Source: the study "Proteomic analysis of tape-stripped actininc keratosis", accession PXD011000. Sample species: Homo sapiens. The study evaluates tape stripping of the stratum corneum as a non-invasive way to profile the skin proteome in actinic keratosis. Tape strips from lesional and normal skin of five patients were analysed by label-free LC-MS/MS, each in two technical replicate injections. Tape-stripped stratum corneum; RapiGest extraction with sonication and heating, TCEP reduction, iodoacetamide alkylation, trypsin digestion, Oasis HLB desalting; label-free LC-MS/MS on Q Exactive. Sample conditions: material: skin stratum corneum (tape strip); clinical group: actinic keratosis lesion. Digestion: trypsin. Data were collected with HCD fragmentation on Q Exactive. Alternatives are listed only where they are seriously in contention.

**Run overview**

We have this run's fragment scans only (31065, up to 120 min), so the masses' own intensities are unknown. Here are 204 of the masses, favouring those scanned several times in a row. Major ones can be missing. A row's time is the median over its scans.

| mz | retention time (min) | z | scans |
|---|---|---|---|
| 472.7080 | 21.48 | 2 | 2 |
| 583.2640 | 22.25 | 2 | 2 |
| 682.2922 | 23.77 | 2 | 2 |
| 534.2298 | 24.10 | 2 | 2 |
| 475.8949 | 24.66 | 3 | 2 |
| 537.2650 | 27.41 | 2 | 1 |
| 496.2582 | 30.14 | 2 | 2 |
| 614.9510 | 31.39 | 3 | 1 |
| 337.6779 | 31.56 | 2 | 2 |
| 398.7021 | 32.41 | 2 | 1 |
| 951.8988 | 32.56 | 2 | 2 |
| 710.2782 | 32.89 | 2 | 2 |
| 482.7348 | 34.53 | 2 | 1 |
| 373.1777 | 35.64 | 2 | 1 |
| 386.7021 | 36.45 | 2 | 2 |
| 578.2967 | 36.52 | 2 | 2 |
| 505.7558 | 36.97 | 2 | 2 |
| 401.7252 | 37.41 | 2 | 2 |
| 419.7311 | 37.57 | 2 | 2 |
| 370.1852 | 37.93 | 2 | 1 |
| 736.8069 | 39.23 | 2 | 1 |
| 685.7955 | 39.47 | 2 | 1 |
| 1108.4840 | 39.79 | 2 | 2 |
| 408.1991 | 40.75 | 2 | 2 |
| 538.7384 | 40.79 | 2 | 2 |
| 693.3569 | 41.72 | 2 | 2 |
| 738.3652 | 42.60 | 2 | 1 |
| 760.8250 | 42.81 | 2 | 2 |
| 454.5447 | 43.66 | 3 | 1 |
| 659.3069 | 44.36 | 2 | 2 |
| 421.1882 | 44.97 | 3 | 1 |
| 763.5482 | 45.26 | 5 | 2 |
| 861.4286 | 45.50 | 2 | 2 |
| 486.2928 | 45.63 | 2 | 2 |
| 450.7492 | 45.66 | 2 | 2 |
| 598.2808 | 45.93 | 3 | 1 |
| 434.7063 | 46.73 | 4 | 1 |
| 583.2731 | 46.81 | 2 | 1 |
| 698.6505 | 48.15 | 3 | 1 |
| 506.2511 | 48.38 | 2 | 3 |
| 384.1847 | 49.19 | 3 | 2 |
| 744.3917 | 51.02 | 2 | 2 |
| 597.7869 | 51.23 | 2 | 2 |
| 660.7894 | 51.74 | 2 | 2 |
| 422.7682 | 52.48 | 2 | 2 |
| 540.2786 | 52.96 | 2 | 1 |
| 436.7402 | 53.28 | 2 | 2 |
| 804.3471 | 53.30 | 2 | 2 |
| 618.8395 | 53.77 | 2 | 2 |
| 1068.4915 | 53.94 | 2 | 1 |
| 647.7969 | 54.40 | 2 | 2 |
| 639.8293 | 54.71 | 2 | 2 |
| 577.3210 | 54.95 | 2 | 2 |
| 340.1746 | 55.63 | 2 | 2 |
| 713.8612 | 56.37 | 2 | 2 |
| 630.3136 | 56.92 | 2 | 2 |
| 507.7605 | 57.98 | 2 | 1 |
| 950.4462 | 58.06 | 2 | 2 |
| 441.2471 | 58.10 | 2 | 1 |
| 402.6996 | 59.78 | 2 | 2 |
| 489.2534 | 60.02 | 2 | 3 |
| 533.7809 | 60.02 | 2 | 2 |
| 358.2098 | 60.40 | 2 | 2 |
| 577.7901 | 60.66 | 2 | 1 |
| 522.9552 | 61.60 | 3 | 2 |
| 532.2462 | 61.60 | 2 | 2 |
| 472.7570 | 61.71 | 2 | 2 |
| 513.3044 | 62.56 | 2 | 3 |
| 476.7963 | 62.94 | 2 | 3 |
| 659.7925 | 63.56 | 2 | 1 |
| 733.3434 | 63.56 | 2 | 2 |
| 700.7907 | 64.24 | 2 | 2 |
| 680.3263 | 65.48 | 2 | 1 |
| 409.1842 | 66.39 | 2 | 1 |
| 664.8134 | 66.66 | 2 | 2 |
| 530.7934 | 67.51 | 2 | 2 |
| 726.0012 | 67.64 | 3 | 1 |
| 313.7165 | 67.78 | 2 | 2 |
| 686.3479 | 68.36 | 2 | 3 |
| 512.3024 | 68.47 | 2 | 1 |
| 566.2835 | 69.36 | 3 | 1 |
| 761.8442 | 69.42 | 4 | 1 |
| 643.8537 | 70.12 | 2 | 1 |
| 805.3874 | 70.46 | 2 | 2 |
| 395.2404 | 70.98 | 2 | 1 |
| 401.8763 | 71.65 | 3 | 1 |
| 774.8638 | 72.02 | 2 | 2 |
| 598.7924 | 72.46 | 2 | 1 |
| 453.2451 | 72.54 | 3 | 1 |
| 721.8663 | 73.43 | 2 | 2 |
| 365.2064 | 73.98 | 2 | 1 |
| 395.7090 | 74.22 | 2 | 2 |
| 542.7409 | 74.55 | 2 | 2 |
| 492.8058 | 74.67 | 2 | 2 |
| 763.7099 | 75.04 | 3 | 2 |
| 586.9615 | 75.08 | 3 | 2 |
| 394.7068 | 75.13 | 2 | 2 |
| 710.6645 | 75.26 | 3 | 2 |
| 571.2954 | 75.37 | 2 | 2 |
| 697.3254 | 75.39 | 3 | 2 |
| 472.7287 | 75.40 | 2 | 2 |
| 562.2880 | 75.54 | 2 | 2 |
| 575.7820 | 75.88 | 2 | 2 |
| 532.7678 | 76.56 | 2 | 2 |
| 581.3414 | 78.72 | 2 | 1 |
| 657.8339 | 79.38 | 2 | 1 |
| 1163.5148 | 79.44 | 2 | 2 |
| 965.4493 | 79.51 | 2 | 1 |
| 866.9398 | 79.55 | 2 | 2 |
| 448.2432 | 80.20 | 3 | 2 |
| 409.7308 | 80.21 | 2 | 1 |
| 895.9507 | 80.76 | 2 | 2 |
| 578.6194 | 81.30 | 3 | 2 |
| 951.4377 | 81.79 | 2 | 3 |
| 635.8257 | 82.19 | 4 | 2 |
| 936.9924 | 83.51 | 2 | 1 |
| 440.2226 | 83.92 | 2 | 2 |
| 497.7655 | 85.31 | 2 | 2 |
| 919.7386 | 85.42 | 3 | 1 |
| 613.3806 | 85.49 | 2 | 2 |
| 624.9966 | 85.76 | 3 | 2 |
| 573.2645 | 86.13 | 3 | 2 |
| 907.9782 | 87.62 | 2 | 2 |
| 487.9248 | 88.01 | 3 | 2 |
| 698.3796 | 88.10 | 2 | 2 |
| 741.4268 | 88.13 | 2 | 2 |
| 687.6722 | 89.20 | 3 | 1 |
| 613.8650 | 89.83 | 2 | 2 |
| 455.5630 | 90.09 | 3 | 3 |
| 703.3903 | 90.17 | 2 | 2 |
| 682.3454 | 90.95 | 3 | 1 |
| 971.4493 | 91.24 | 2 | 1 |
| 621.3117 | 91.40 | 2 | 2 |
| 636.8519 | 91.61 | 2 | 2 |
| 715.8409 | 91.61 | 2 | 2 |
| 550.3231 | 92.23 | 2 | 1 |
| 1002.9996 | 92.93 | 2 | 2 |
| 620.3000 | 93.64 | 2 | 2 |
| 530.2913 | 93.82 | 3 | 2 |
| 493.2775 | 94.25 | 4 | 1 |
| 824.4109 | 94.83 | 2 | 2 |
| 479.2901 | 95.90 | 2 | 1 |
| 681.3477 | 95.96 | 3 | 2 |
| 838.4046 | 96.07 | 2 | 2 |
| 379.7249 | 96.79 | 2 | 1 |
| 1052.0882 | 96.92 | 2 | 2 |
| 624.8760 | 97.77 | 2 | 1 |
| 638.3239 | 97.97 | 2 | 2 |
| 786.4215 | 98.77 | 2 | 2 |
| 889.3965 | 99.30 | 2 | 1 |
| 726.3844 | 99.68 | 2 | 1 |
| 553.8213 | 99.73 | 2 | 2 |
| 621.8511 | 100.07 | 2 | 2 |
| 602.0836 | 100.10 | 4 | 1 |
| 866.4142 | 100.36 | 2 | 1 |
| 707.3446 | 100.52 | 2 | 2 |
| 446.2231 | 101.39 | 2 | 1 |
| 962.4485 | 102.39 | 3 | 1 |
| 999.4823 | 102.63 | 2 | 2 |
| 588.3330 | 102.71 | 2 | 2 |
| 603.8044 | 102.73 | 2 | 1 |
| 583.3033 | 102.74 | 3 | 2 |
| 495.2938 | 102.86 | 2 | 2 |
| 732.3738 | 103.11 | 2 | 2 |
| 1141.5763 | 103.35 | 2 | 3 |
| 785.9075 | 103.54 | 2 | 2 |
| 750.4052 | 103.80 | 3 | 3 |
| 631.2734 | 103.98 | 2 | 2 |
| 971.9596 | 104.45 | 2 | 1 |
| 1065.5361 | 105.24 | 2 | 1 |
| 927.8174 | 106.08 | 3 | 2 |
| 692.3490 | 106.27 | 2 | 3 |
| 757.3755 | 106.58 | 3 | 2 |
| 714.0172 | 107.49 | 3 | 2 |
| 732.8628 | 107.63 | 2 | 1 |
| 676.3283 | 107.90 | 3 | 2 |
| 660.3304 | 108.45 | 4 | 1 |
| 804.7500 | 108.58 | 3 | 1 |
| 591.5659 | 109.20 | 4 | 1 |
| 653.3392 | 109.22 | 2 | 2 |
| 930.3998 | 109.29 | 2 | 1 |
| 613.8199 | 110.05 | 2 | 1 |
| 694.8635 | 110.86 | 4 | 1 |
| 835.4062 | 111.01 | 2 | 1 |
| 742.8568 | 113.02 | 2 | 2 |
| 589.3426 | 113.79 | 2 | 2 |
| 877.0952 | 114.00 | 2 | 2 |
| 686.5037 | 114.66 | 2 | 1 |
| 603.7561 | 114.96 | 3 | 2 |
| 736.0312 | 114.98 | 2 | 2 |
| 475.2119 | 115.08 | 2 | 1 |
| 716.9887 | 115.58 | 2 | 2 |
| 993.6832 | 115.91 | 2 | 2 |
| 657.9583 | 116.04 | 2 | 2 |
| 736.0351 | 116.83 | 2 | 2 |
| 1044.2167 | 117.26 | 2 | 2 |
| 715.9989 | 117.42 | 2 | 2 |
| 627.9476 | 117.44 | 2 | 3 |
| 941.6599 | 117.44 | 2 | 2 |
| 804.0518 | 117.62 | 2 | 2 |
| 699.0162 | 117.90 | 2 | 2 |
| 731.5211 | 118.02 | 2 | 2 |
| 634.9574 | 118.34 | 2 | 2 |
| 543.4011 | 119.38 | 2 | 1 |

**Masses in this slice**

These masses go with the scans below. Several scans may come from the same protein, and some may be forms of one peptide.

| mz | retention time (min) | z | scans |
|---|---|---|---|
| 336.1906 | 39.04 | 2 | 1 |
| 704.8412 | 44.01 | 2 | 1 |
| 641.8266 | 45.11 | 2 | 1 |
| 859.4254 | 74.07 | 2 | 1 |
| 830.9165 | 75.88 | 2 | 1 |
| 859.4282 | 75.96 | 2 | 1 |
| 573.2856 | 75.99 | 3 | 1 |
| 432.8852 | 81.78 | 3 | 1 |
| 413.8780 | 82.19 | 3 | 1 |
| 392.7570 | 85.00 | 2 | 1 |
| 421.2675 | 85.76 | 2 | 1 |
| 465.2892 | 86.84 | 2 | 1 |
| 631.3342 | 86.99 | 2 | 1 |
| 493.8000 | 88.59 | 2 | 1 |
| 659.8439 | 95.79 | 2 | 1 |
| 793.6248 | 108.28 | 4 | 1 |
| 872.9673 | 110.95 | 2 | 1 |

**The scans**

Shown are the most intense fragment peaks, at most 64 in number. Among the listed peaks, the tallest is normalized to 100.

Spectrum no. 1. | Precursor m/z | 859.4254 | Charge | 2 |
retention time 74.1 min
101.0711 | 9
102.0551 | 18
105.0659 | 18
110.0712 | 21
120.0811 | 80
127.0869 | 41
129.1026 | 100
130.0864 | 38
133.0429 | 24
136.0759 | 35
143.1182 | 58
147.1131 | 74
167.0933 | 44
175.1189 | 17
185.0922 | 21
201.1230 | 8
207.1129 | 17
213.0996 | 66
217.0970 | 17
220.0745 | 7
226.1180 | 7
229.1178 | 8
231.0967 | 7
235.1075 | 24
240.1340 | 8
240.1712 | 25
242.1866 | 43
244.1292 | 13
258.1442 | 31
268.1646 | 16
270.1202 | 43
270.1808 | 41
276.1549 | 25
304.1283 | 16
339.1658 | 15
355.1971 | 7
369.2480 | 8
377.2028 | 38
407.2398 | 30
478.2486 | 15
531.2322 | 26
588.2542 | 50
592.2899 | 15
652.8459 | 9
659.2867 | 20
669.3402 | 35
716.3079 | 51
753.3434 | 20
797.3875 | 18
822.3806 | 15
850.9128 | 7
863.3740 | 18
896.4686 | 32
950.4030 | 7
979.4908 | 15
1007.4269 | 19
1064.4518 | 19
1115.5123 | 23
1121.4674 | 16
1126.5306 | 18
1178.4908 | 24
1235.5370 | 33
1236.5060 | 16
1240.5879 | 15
Sequence: VLH(+57.02)FDQVTENTTEK
Reliability: tentative, 60%
Lower-ranked matches: (+57.02)-VLHFDQVTENTTEK, doubtful, 10%
Too few site-determining ions to place the modification firmly.
Assignments for the leading candidate: 129.1026 (y1-H2O), 120.0811 (imm(F)), 147.1131 (y1), 377.2028 (y3), 130.0864 (y1-NH3), 669.3402 (b5), 896.4686 (b7), 258.1442 (y2-H2O), 407.2398 (b3), 276.1549 (y2), 110.0712 (imm(H)), 753.3434 (y12^2+), 797.3875 (b6), 1126.5306 (b9), 102.0551 (imm(E)), 822.3806 (y7), 478.2486 (y4), 1240.5879 (b10), 979.4908 (b8-H2O), 592.2899 (y5), 101.0711 (imm(Q)), 850.9128 (precursor-NH3^2+)

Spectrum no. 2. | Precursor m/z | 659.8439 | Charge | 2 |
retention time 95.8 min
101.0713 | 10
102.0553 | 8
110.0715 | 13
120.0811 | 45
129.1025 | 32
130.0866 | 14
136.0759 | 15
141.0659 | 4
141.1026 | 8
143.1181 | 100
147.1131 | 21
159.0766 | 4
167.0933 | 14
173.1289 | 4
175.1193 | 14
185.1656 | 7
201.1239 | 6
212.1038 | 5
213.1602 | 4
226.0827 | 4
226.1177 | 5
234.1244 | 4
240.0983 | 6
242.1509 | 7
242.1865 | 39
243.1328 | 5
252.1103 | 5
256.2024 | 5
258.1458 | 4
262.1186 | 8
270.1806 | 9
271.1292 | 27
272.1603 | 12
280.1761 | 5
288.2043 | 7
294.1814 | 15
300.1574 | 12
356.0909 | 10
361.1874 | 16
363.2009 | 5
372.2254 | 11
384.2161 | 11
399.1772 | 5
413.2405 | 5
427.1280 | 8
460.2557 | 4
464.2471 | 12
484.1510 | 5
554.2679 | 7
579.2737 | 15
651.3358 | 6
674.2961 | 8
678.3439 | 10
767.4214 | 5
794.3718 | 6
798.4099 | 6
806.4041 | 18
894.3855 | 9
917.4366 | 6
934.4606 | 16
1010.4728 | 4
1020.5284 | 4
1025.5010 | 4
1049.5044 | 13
Sequence: (+57.02)-LVNHFVEEFK
Reliability: tentative, 60%
Assignments: 143.1181 (a1), 120.0811 (imm(F)), 242.1865 (a2), 129.1025 (y1-H2O), 147.1131 (y1), 294.1814 (y2), 130.0866 (y1-NH3), 110.0715 (imm(H)), 1049.5044 (y8), 384.2161 (b6^2+), 270.1806 (b2), 102.0553 (imm(E)), 798.4099 (y6), 651.3358 (y5), 252.1103 (int NH), 767.4214 (b6), 399.1772 (int NHF), 1025.5010 (b8)

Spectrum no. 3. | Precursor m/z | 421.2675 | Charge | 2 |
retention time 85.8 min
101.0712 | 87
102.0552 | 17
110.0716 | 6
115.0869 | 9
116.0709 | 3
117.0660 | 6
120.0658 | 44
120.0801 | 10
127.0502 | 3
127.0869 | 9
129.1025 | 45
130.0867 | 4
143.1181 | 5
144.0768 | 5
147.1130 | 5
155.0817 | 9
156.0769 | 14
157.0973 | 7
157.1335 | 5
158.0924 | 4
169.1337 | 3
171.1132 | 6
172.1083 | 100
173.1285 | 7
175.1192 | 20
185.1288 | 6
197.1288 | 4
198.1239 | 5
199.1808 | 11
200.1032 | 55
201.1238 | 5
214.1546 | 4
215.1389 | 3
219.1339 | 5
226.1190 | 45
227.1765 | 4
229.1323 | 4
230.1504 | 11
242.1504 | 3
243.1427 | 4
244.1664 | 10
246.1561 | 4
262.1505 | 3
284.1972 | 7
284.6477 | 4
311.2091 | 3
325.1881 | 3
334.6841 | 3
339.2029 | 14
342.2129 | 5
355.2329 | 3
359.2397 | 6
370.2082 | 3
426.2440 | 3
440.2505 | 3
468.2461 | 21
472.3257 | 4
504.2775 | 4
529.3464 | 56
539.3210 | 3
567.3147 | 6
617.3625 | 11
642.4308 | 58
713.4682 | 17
Sequence: (+57.02)-AAIGLLAR
Reliability: fairly confident, 85%
Assignments: 172.1083 (a2), 101.0712 (a1), 642.4308 (y6), 529.3464 (y5), 200.1032 (b2), 175.1192 (y1), 713.4682 (y7), 199.1808 (int LL-CO), 284.1972 (int IGL), 171.1132 (int IG), 359.2397 (y3), 185.1288 (int AI), 143.1181 (int IG-CO), 342.2129 (y3-NH3), 157.1335 (int AI-CO), 158.0924 (y1-NH3), 229.1323 (y2-NH3), 246.1561 (y2), 472.3257 (y4), 227.1765 (int LL), 242.1504 (int AIG), 355.2329 (int AIGL), 370.2082 (b4)

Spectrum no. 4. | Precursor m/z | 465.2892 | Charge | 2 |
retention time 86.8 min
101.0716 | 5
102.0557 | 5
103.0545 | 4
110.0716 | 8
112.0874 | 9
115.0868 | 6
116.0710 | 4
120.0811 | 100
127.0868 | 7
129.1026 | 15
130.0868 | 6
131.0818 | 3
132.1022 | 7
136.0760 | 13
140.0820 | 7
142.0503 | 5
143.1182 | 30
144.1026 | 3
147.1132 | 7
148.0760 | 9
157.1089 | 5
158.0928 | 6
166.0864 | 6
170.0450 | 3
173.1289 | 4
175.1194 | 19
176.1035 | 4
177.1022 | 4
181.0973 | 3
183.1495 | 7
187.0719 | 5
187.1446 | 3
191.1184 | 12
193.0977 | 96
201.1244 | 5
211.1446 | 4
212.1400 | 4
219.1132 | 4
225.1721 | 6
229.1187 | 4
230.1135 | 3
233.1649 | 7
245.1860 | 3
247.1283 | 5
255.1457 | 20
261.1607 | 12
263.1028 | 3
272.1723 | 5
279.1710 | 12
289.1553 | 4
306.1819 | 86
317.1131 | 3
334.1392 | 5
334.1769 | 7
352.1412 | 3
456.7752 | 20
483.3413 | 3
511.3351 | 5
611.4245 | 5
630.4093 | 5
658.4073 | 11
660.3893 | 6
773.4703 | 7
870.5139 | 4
Sequence: RLQLFPR
Reliability: fairly confident, 95%
Assignments: 120.0811 (imm(F)), 255.1457 (y2-NH3), 456.7752 (precursor-NH3^2+), 175.1194 (y1), 658.4073 (b5), 112.0874 (imm(R-NH3)), 773.4703 (y6), 158.0928 (y1-NH3), 660.3893 (y5), 630.4093 (a5), 157.1089 (y1-H2O), 511.3351 (b4), 101.0716 (imm(Q)), 272.1723 (y2), 483.3413 (a4)

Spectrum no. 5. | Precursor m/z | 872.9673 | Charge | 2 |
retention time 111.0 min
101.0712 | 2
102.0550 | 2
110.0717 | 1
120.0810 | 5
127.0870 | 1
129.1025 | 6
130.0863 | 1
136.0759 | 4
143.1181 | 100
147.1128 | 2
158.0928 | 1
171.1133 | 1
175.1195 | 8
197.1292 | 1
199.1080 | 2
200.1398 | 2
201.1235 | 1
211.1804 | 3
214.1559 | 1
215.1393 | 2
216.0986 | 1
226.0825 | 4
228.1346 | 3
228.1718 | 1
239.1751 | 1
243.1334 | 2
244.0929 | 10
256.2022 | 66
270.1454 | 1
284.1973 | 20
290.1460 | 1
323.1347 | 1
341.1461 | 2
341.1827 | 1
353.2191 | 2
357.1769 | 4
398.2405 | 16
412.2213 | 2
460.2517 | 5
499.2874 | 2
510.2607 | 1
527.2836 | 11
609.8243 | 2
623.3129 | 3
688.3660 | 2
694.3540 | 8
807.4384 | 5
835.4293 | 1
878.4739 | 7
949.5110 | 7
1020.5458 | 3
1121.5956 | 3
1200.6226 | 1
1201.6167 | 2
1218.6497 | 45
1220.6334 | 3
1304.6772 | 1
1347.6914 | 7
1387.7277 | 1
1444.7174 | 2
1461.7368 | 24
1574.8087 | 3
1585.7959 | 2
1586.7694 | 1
Sequence: (+57.02)-IINEPTAAAIAYGLDR
Reliability: fairly confident, 85%
Assignments: 143.1181 (a1), 256.2022 (a2), 1218.6497 (y12), 1461.7368 (y14), 284.1973 (b2), 398.2405 (b3), 527.2836 (b4), 244.0929 (int NE), 175.1195 (y1), 694.3540 (y6), 949.5110 (y9), 878.4739 (y8), 1347.6914 (y13), 460.2517 (y4), 807.4384 (y7), 136.0759 (imm(Y)), 226.0825 (int NE-H2O), 357.1769 (int INE), 623.3129 (y5), 1020.5458 (y10), 1121.5956 (y11), 1574.8087 (y15), 228.1346 (int IN), 1444.7174 (y14-NH3), 609.8243 (y12^2+), 199.1080 (int PT), 102.0550 (imm(E)), 1201.6167 (y12-NH3), 341.1461 (int NEP), 499.2874 (a4), 412.2213 (int PTAAA), 200.1398 (int IN-CO), 171.1133 (b1), 510.2607 (b4-NH3), 270.1454 (int PTA), 216.0986 (int NE-CO), 290.1460 (y2), 341.1827 (int PTAA), 158.0928 (y1-NH3), 323.1347 (int NEP-H2O)

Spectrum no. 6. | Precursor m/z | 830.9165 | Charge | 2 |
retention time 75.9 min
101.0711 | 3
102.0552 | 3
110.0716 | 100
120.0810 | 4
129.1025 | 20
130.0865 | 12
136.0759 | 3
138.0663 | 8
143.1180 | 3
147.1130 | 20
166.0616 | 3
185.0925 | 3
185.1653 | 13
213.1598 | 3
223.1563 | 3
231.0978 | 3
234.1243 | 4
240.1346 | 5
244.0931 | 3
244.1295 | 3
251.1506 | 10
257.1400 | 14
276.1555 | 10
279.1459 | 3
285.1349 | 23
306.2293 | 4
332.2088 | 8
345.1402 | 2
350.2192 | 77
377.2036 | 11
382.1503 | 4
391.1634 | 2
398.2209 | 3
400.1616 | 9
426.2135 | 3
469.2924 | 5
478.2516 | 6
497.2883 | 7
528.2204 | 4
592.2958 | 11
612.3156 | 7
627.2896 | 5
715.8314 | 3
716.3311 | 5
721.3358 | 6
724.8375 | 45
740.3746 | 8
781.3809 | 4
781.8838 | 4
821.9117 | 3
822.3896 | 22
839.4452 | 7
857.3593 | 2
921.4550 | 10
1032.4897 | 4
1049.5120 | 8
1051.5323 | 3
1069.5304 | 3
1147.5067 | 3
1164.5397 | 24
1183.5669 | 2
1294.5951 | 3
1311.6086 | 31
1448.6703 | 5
Sequence: VLHFDQVTENTTEK
Reliability: confident, 99%
Assignments: 110.0716 (imm(H)), 350.2192 (b3), 724.8375 (y12^2+), 1311.6086 (y11), 1164.5397 (y10), 285.1349 (int HF), 822.3896 (y7), 129.1025 (y1-H2O), 147.1130 (y1), 257.1400 (int HF-CO), 185.1653 (a2), 130.0865 (y1-NH3), 377.2036 (y3), 592.2958 (y5), 251.1506 (int LH), 921.4550 (y8), 276.1555 (y2), 400.1616 (int HFD), 332.2088 (b3-H2O), 740.3746 (b6), 1049.5120 (y9), 497.2883 (b4), 839.4452 (b7), 612.3156 (b5), 478.2516 (y4), 721.3358 (y6), 716.3311 (y12-NH3^2+), 469.2924 (a4), 1448.6703 (y12), 120.0810 (imm(F)), 781.8838 (y13^2+ isotope), 781.3809 (y13^2+), 528.2204 (int HFDQ), 1032.4897 (y9-NH3), 231.0978 (int TE), 213.1598 (b2), 715.8314 (y12-H2O^2+), 398.2209 (int LHF), 1147.5067 (y10-NH3), 1051.5323 (b9-H2O), 101.0711 (imm(Q)), 102.0552 (imm(E)), 244.0931 (int DQ), 821.9117 (precursor-H2O^2+), 223.1563 (int LH-CO), 1069.5304 (b9), 1183.5669 (b10), 391.1634 (int FDQ), 345.1402 (int TEN)

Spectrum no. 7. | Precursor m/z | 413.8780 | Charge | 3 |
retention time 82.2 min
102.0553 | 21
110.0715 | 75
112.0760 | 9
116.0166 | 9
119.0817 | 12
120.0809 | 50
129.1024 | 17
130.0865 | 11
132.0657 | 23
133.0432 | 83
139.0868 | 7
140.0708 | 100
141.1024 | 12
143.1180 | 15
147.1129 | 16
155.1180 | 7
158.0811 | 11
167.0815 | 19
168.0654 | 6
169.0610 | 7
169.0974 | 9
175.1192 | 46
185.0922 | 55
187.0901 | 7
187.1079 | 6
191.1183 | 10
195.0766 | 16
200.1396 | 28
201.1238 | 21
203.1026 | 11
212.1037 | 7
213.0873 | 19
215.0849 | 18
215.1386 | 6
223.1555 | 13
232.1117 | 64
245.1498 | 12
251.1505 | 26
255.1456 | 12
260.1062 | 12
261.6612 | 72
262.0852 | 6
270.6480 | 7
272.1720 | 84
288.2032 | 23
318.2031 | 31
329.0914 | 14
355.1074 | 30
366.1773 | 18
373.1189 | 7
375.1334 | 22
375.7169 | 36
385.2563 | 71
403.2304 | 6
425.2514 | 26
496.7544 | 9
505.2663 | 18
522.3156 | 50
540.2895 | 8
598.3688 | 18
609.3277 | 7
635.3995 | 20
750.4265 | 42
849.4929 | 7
Sequence: ETC(+57.02)VDLHLPR
Reliability: confident, 99%
Assignments: 272.1720 (y2), 133.0432 (imm(C(cam))), 110.0715 (imm(H)), 261.6612 (y4^2+), 385.2563 (y3), 232.1117 (int C(+57.02)V-CO), 522.3156 (y4), 175.1192 (y1), 750.4265 (y6), 375.7169 (y6^2+), 318.2031 (y5^2+), 251.1505 (int LH), 425.2514 (y7^2+), 375.1334 (int C(+57.02)VD), 102.0553 (a1), 635.3995 (y5), 213.0873 (b2-H2O), 366.1773 (int DLH), 505.2663 (y8^2+), 223.1555 (int LH-CO), 255.1456 (y2-NH3), 260.1062 (int C(+57.02)V), 203.1026 (a2), 496.7544 (y8-NH3^2+), 373.1189 (b3-H2O), 849.4929 (y7), 262.0852 (int TC(+57.02))

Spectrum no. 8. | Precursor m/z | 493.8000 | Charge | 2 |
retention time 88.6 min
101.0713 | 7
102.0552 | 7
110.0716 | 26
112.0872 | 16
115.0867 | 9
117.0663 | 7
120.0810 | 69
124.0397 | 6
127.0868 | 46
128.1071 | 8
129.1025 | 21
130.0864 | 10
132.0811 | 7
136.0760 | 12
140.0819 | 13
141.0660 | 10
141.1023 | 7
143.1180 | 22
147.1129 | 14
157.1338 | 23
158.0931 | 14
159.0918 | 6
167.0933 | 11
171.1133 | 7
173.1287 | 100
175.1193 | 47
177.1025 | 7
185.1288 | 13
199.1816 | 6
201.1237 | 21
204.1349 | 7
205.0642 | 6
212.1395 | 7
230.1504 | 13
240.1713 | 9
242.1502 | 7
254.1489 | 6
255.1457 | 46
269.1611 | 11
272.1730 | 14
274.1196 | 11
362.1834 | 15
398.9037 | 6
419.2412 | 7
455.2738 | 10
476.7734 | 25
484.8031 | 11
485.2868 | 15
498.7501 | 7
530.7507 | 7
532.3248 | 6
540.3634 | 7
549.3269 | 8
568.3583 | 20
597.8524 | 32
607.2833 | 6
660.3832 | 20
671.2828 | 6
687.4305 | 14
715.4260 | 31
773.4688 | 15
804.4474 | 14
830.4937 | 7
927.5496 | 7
Compared with scan 4, this peptide measures about 57.02 Da heavier. The peaks in common include that scan's y1, y2, y5 and y6. Shifted by that mass: scan 4's b4 to 568.3583, b5 to 715.4260.
Sequence: (+57.02)-RLQLFPR
Reliability: leaning, 65%
Assignments: 120.0810 (imm(F)), 175.1193 (y1), 255.1457 (y2-NH3), 715.4260 (b5), 660.3832 (y5), 568.3583 (b4), 112.0872 (imm(R-NH3)), 773.4688 (y6), 485.2868 (precursor-NH3^2+), 687.4305 (a5), 158.0931 (y1-NH3), 272.1730 (y2), 455.2738 (b3), 419.2412 (y3), 101.0713 (imm(Q)), 540.3634 (a4), 532.3248 (y4)

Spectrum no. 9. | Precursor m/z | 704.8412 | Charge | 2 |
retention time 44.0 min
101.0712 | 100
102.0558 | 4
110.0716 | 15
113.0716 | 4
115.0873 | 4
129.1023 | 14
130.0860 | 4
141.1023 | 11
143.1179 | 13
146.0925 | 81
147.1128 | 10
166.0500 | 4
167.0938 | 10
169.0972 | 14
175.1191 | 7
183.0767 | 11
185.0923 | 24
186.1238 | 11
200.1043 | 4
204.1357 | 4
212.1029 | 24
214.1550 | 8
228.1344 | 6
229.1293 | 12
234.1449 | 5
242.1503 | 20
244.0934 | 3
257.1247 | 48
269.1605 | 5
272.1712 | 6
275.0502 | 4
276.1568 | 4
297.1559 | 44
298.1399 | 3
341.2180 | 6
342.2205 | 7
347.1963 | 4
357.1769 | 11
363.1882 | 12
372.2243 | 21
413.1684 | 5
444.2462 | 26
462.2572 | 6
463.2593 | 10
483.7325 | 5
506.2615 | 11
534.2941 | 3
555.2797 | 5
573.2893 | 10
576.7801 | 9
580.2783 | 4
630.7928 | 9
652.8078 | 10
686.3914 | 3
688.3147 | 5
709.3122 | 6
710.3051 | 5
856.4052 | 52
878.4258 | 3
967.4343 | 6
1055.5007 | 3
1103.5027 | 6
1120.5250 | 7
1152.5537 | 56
Sequence: (+57.02)-AQPAQPADEPAEK
Reliability: leaning, 70%
Assignments: 101.0712 (a1), 1152.5537 (y11), 856.4052 (y8), 257.1247 (b2), 297.1559 (int QPA), 444.2462 (y4), 169.0972 (int PA), 129.1023 (y1-H2O), 229.1293 (a2), 141.1023 (int PA-CO), 147.1128 (y1), 573.2893 (y5), 576.7801 (y11^2+), 967.4343 (y9-NH3), 413.1684 (int PADE), 688.3147 (y6), 483.7325 (y9-H2O^2+), 555.2797 (y5-H2O), 130.0860 (y1-NH3), 347.1963 (y3), 102.0558 (imm(E)), 276.1568 (y2), 200.1043 (int AQ), 1055.5007 (y10), 298.1399 (int EPA)

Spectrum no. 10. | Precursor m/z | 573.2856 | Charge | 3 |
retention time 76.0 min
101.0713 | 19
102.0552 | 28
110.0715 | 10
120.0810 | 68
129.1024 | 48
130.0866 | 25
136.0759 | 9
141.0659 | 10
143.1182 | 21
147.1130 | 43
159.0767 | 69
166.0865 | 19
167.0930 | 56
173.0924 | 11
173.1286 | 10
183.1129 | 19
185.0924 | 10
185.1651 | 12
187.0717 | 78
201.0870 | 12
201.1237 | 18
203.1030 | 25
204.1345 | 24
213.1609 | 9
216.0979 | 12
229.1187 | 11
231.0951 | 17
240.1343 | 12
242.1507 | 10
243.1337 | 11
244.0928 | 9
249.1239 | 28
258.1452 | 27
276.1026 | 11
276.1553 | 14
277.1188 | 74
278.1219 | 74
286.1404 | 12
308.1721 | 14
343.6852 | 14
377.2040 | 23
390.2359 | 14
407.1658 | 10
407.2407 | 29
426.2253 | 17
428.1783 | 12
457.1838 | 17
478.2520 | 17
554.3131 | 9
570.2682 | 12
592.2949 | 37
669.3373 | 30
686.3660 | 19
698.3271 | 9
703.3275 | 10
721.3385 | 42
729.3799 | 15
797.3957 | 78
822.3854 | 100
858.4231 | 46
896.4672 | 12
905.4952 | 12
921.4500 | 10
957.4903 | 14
Compared with scan 6, this peptide measures about 57.02 Da heavier. Shared peaks include scan 6's y1, y2, y3, y4, y5, y6, y7 and y8. Moved by the same mass: that scan's b3 to 407.2407, b4 to 554.3131, b5 to 669.3373, b6 to 797.3957, b7 to 896.4672.
Sequence: VLH(+57.02)FDQVTENTTEK
Reliability: tentative, 55%
Lower-ranked matches: (+57.02)-VLHFDQVTENTTEK, doubtful, 30%
Too few site-determining ions to place the modification firmly.
Assignments for the leading candidate: 822.3854 (y7), 797.3957 (b6), 120.0810 (imm(F)), 129.1024 (y1-H2O), 147.1130 (y1), 721.3385 (y6), 592.2949 (y5), 669.3373 (b5), 407.2407 (b3), 102.0552 (imm(E)), 258.1452 (y2-H2O), 130.0866 (y1-NH3), 377.2040 (y3), 101.0713 (imm(Q)), 457.1838 (int H(+57.02)FD), 478.2520 (y4), 276.1553 (y2), 896.4672 (b7), 185.1651 (a2), 570.2682 (int LH(+57.02)FD), 110.0715 (imm(H)), 703.3275 (y6-H2O), 921.4500 (y8), 213.1609 (b2), 554.3131 (b4)

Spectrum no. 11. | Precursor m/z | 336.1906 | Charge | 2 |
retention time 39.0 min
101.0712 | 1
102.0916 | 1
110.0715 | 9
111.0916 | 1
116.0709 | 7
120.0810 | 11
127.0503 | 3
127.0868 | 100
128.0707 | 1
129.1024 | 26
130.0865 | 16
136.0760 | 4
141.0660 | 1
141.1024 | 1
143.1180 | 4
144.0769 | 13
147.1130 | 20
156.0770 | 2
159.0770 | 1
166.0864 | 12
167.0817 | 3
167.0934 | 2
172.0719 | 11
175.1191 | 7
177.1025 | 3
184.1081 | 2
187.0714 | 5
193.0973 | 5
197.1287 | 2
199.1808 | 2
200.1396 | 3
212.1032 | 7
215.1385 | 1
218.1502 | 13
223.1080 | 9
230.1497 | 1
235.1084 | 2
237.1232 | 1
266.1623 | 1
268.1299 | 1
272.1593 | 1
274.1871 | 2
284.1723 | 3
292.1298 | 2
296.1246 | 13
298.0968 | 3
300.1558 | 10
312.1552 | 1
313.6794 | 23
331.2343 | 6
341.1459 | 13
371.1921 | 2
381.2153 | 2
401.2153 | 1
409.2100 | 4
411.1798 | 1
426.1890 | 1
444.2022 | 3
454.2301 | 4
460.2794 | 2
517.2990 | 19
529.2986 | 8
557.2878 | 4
Sequence: GPGELAK
Reliability: confident, 98%
Assignments: 127.0868 (a2), 129.1024 (y1-H2O), 147.1130 (y1), 517.2990 (y5), 130.0865 (y1-NH3), 218.1502 (y2), 341.1459 (b4), 300.1558 (int GEL), 212.1032 (b3), 331.2343 (y3), 187.0714 (int GE), 454.2301 (b5), 200.1396 (y2-H2O), 371.1921 (int GELA), 184.1081 (a3), 460.2794 (y4), 159.0770 (int GE-CO)

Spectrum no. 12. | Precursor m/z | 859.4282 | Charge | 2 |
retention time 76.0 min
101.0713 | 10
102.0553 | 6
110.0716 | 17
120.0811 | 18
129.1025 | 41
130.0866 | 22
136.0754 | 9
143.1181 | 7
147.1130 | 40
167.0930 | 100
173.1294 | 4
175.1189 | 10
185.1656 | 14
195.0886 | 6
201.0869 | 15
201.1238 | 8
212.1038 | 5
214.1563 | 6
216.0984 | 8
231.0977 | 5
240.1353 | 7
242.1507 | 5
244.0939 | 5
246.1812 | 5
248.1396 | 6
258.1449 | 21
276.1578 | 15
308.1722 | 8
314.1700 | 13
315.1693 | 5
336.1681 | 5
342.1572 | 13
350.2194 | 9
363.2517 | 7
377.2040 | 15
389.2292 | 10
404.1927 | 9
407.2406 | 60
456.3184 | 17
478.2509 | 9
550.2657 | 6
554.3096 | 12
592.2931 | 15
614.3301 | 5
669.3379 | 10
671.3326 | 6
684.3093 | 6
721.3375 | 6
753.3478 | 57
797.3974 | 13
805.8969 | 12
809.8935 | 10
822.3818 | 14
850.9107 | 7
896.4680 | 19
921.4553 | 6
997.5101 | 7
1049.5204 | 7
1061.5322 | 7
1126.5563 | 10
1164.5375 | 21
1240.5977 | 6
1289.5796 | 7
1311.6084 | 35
Against scan 6, this peptide measures about 57.02 Da heavier. The peaks in common include scan 6's y4, y5, y6, y7, y8, y9, y10 and y11. Moved by the same mass: scan 6's b3 to 407.2406, b4 to 554.3096, b5 to 669.3379, b6 to 797.3974, b7 to 896.4680.
Sequence: VLH(+57.02)FDQVTENTTEK
Reliability: fairly confident, 90%
Assignments: 407.2406 (b3), 753.3478 (y12^2+), 129.1025 (y1-H2O), 147.1130 (y1), 1311.6084 (y11), 130.0866 (y1-NH3), 1164.5375 (y10), 258.1449 (y2-H2O), 896.4680 (b7), 120.0811 (imm(F)), 110.0716 (imm(H)), 276.1578 (y2), 592.2931 (y5), 377.2040 (y3), 185.1656 (a2), 822.3818 (y7), 797.3974 (b6), 342.1572 (int H(+57.02)F), 554.3096 (b4), 101.0713 (imm(Q)), 1126.5563 (b9), 669.3379 (b5), 389.2292 (b3-H2O), 809.8935 (y13^2+), 478.2509 (y4), 201.1238 (int VT), 216.0984 (int NT), 308.1722 (int LH(+57.02)), 850.9107 (precursor-NH3^2+), 997.5101 (b8), 1049.5204 (y9), 1240.5977 (b10), 671.3326 (b11^2+), 102.0553 (imm(E)), 921.4553 (y8), 721.3375 (y6), 231.0977 (int TE), 244.0939 (int DQ), 173.1294 (int VT-CO)

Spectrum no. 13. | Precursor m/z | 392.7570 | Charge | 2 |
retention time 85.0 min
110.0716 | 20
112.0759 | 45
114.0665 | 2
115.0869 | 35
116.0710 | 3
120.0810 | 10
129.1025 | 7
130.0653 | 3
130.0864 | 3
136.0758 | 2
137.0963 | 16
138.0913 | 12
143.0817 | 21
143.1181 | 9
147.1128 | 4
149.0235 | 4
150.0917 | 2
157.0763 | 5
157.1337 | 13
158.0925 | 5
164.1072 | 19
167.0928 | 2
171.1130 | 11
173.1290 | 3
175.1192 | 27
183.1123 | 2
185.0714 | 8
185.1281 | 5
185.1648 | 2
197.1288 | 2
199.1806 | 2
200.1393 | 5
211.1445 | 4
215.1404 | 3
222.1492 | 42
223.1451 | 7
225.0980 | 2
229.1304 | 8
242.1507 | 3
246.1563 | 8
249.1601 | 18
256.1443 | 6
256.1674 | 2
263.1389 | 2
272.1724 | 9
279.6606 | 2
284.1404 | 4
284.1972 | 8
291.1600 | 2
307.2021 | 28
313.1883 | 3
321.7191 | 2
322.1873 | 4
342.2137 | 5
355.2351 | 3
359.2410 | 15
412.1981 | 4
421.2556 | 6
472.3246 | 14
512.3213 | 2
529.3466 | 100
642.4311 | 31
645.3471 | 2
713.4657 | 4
Relative to scan 3, the neutral mass is about 57.02 Da lighter. Recurring here: that scan's y1, y2, y3, y4, y5, y6 and y7. Moved by the same mass: that scan's b2 to 143.0817, b4 to 313.1883.
Sequence: AAIGLLAR
Reliability: confident, 99%
Assignments: 529.3466 (y5), 115.0869 (a2), 642.4311 (y6), 175.1192 (y1), 143.0817 (b2), 359.2410 (y3), 472.3246 (y4), 157.1337 (int AI-CO), 171.1130 (int IG), 143.1181 (int IG-CO), 229.1304 (y2-NH3), 284.1972 (int IGL), 246.1563 (y2), 158.0925 (y1-NH3), 342.2137 (y3-NH3), 185.1281 (int AI), 713.4657 (y7), 242.1507 (int AIG), 355.2351 (int AIGL), 313.1883 (b4), 256.1674 (b3), 512.3213 (y5-NH3), 321.7191 (y6^2+)

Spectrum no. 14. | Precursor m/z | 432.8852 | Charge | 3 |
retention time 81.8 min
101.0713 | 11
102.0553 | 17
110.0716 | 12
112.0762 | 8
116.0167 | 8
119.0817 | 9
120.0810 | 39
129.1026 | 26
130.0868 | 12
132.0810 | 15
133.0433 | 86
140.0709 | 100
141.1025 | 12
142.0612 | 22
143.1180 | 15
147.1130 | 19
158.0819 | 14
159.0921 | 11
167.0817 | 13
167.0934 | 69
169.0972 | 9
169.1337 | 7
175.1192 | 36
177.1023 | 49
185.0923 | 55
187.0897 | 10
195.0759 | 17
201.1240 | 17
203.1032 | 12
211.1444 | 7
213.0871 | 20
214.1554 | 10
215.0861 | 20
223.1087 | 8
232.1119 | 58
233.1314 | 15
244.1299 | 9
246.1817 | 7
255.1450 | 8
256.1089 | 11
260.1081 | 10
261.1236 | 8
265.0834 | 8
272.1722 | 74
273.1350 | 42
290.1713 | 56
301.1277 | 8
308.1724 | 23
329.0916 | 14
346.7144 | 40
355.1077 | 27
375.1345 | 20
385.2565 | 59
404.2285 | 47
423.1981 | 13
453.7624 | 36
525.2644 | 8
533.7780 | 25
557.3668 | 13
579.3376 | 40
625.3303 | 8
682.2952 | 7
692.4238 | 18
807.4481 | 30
Against scan 7, the neutral mass is about 57.02 Da heavier. Shared peaks include scan 7's y1, y2 and y3. Shifted by that mass, divided by the ion's charge: scan 7's y4 to 579.3376, y4^2+ to 290.1713, y5 to 692.4238, y5^2+ to 346.7144, y6 to 807.4481.
Sequence: ETC(+57.02)VDLH(+57.02)LPR
Reliability: fairly confident, 90%
Assignments: 133.0433 (imm(C(cam))), 272.1722 (y2), 385.2565 (y3), 290.1713 (y4^2+), 404.2285 (y6^2+), 346.7144 (y5^2+), 579.3376 (y4), 175.1192 (y1), 453.7624 (y7^2+), 807.4481 (y6), 533.7780 (y8^2+), 213.0871 (b2-H2O), 375.1345 (int C(+57.02)VD), 692.4238 (y5), 102.0553 (a1), 423.1981 (int DLH(+57.02)), 203.1032 (a2), 110.0716 (imm(H)), 255.1450 (y2-NH3), 525.2644 (y8-NH3^2+)

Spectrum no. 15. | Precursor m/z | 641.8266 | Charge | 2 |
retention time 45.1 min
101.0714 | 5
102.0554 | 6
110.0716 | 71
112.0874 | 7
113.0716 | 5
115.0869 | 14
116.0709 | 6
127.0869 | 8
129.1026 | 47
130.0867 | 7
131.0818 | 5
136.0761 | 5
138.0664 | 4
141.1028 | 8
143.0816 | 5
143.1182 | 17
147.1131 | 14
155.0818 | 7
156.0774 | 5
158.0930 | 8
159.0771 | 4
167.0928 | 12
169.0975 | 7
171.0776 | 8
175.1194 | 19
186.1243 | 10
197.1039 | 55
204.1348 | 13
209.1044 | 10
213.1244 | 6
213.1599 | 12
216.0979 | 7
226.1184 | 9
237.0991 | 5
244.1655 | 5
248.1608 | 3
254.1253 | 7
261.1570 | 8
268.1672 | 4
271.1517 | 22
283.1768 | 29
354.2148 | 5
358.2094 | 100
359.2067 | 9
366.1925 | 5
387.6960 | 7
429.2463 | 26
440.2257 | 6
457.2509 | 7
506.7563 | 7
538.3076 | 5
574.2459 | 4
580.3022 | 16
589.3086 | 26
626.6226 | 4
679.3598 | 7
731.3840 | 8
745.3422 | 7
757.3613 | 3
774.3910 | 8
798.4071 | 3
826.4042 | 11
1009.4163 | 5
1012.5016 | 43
Sequence: (+57.02)-GRPAVC(+57.02)QPQGR
Reliability: doubtful, 30%
Assignments: 1012.5016 (y9), 271.1517 (b2), 175.1194 (y1), 826.4042 (b7), 158.0930 (y1-NH3), 506.7563 (y9^2+), 112.0874 (imm(R-NH3)), 254.1253 (b2-NH3), 457.2509 (y4), 745.3422 (y6), 440.2257 (y4-NH3), 101.0714 (imm(Q)), 538.3076 (b5), 798.4071 (a7)

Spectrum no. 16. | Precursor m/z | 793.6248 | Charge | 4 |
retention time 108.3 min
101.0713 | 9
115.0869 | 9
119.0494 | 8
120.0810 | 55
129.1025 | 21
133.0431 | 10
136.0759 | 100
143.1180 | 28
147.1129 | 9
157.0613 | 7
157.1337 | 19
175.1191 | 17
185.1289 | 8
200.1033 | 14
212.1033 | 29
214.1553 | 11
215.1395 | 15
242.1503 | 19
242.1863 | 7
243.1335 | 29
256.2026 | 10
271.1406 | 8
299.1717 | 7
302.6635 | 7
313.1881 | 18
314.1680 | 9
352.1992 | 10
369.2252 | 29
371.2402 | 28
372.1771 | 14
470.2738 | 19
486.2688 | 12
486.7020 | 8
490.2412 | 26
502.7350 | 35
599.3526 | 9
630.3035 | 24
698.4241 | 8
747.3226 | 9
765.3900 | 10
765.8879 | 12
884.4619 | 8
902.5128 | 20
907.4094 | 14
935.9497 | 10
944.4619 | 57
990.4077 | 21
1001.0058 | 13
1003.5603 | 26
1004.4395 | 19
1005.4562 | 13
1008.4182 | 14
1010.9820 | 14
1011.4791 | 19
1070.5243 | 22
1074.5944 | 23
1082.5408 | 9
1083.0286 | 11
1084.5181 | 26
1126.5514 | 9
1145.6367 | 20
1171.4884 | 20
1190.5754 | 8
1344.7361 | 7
Sequence: (+57.02)-RFEPC(+57.02)SSSYLPLRPSEGFPNYC(+57.02)TPPR
Reliability: doubtful, 30%
Assignments: 136.0759 (imm(Y)), 944.4619 (y16^2+), 120.0810 (imm(F)), 502.7350 (y8^2+), 212.1033 (int PN), 369.2252 (y3), 490.2412 (b3), 1084.5181 (b18^2+), 630.3035 (y5), 990.4077 (b8-H2O), 1171.4884 (b9), 470.2738 (y4), 1011.4791 (b17^2+ isotope), 175.1191 (y1), 907.4094 (y7), 1008.4182 (b8), 1010.9820 (b17^2+), 1001.0058 (y17^2+), 352.1992 (y3-NH3), 935.9497 (y16-NH3^2+), 133.0431 (imm(C(cam))), 747.3226 (b5), 1082.5408 (y18^2+)

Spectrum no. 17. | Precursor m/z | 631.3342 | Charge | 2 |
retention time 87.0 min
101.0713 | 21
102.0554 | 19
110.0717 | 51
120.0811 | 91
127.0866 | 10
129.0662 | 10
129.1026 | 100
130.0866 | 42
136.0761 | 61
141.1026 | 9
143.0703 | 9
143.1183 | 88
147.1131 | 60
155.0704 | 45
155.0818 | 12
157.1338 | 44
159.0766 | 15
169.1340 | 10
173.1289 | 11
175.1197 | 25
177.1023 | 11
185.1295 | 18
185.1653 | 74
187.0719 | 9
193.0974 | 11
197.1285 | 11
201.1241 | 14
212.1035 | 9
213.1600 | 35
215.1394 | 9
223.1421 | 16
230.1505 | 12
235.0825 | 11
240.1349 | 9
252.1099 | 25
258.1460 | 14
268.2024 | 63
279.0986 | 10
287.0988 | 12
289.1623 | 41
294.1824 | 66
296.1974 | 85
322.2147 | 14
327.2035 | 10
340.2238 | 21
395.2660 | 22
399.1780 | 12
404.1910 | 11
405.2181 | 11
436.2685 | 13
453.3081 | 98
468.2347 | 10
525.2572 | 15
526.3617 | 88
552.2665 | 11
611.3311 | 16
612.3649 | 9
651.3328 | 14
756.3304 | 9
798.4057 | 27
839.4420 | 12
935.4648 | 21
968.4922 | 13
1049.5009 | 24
Sequence: LVNHFVEEFK
Reliability: confident, 99%
Assignments: 129.1026 (y1-H2O), 120.0811 (imm(F)), 185.1653 (a2), 294.1824 (y2), 147.1131 (y1), 110.0717 (imm(H)), 130.0866 (y1-NH3), 213.1600 (b2), 798.4057 (y6), 1049.5009 (y8), 935.4648 (y7), 102.0554 (imm(E)), 611.3311 (b5), 525.2572 (y8^2+), 651.3328 (y5), 968.4922 (b8), 399.1780 (int NHF), 839.4420 (b7), 405.2181 (y3-H2O), 552.2665 (y4), 327.2035 (b3), 468.2347 (y7^2+)

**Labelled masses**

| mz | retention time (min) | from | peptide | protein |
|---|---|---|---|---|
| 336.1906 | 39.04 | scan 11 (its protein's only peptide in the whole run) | GPGELAK | ENDOG (rests on one peptide) |
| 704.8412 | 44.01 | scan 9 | (+57.02)-AQPAQPADEPAEK (uncertain) | PSMA1, if the peptide is right |
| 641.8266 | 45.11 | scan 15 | (+57.02)-GRPAVC(+57.02)QPQGR (only a guess) | KPRP (or a close relative), if the peptide is right |
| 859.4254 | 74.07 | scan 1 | VLH(+57.02)FDQVTENTTEK (uncertain) | SERPINB4, if the peptide is right |
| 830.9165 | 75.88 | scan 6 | VLHFDQVTENTTEK | SERPINB4 |
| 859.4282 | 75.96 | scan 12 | VLH(+57.02)FDQVTENTTEK | SERPINB4 |
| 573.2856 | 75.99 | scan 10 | VLH(+57.02)FDQVTENTTEK (site uncertain) | SERPINB4 |
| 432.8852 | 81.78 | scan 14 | ETC(+57.02)VDLH(+57.02)LPR | SERPINB4 |
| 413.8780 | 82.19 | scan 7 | ETC(+57.02)VDLHLPR | SERPINB4 |
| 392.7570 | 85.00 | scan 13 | AAIGLLAR | APRT |
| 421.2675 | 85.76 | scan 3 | (+57.02)-AAIGLLAR | APRT |
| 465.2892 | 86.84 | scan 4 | RLQLFPR | KPRP (or a close relative) |
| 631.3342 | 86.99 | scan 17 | LVNHFVEEFK | HSPA1A |
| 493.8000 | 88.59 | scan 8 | (+57.02)-RLQLFPR (uncertain) | KPRP (or a close relative), if the peptide is right |
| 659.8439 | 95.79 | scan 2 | (+57.02)-LVNHFVEEFK (uncertain) | HSPA1A, if the peptide is right |
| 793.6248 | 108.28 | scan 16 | (+57.02)-RFEPC(+57.02)SSSYLPLRPSEGFPNYC(+57.02)TPPR (only a guess) | KPRP (or a close relative), if the peptide is right |
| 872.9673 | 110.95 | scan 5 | (+57.02)-IINEPTAAAIAYGLDR | HSPA1A (or a close relative) |

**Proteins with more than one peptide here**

- Scans 5 and 17: 2 peptides of Heat shock 70 kDa protein 1A (HSPA1A, P0DMV8). These scans cover residues 172-187 and 237-246 of its 641 residues. 1 of the peptides could also come from a close relative. Scan 2 may belong here too.
- Scans 6, 7, 10, 12 and 14: 2 peptides of Serpin B4 (SERPINB4, P48594). These scans cover residues 56-69 and 277-286 of its 390 residues. Scan 1 may belong here too.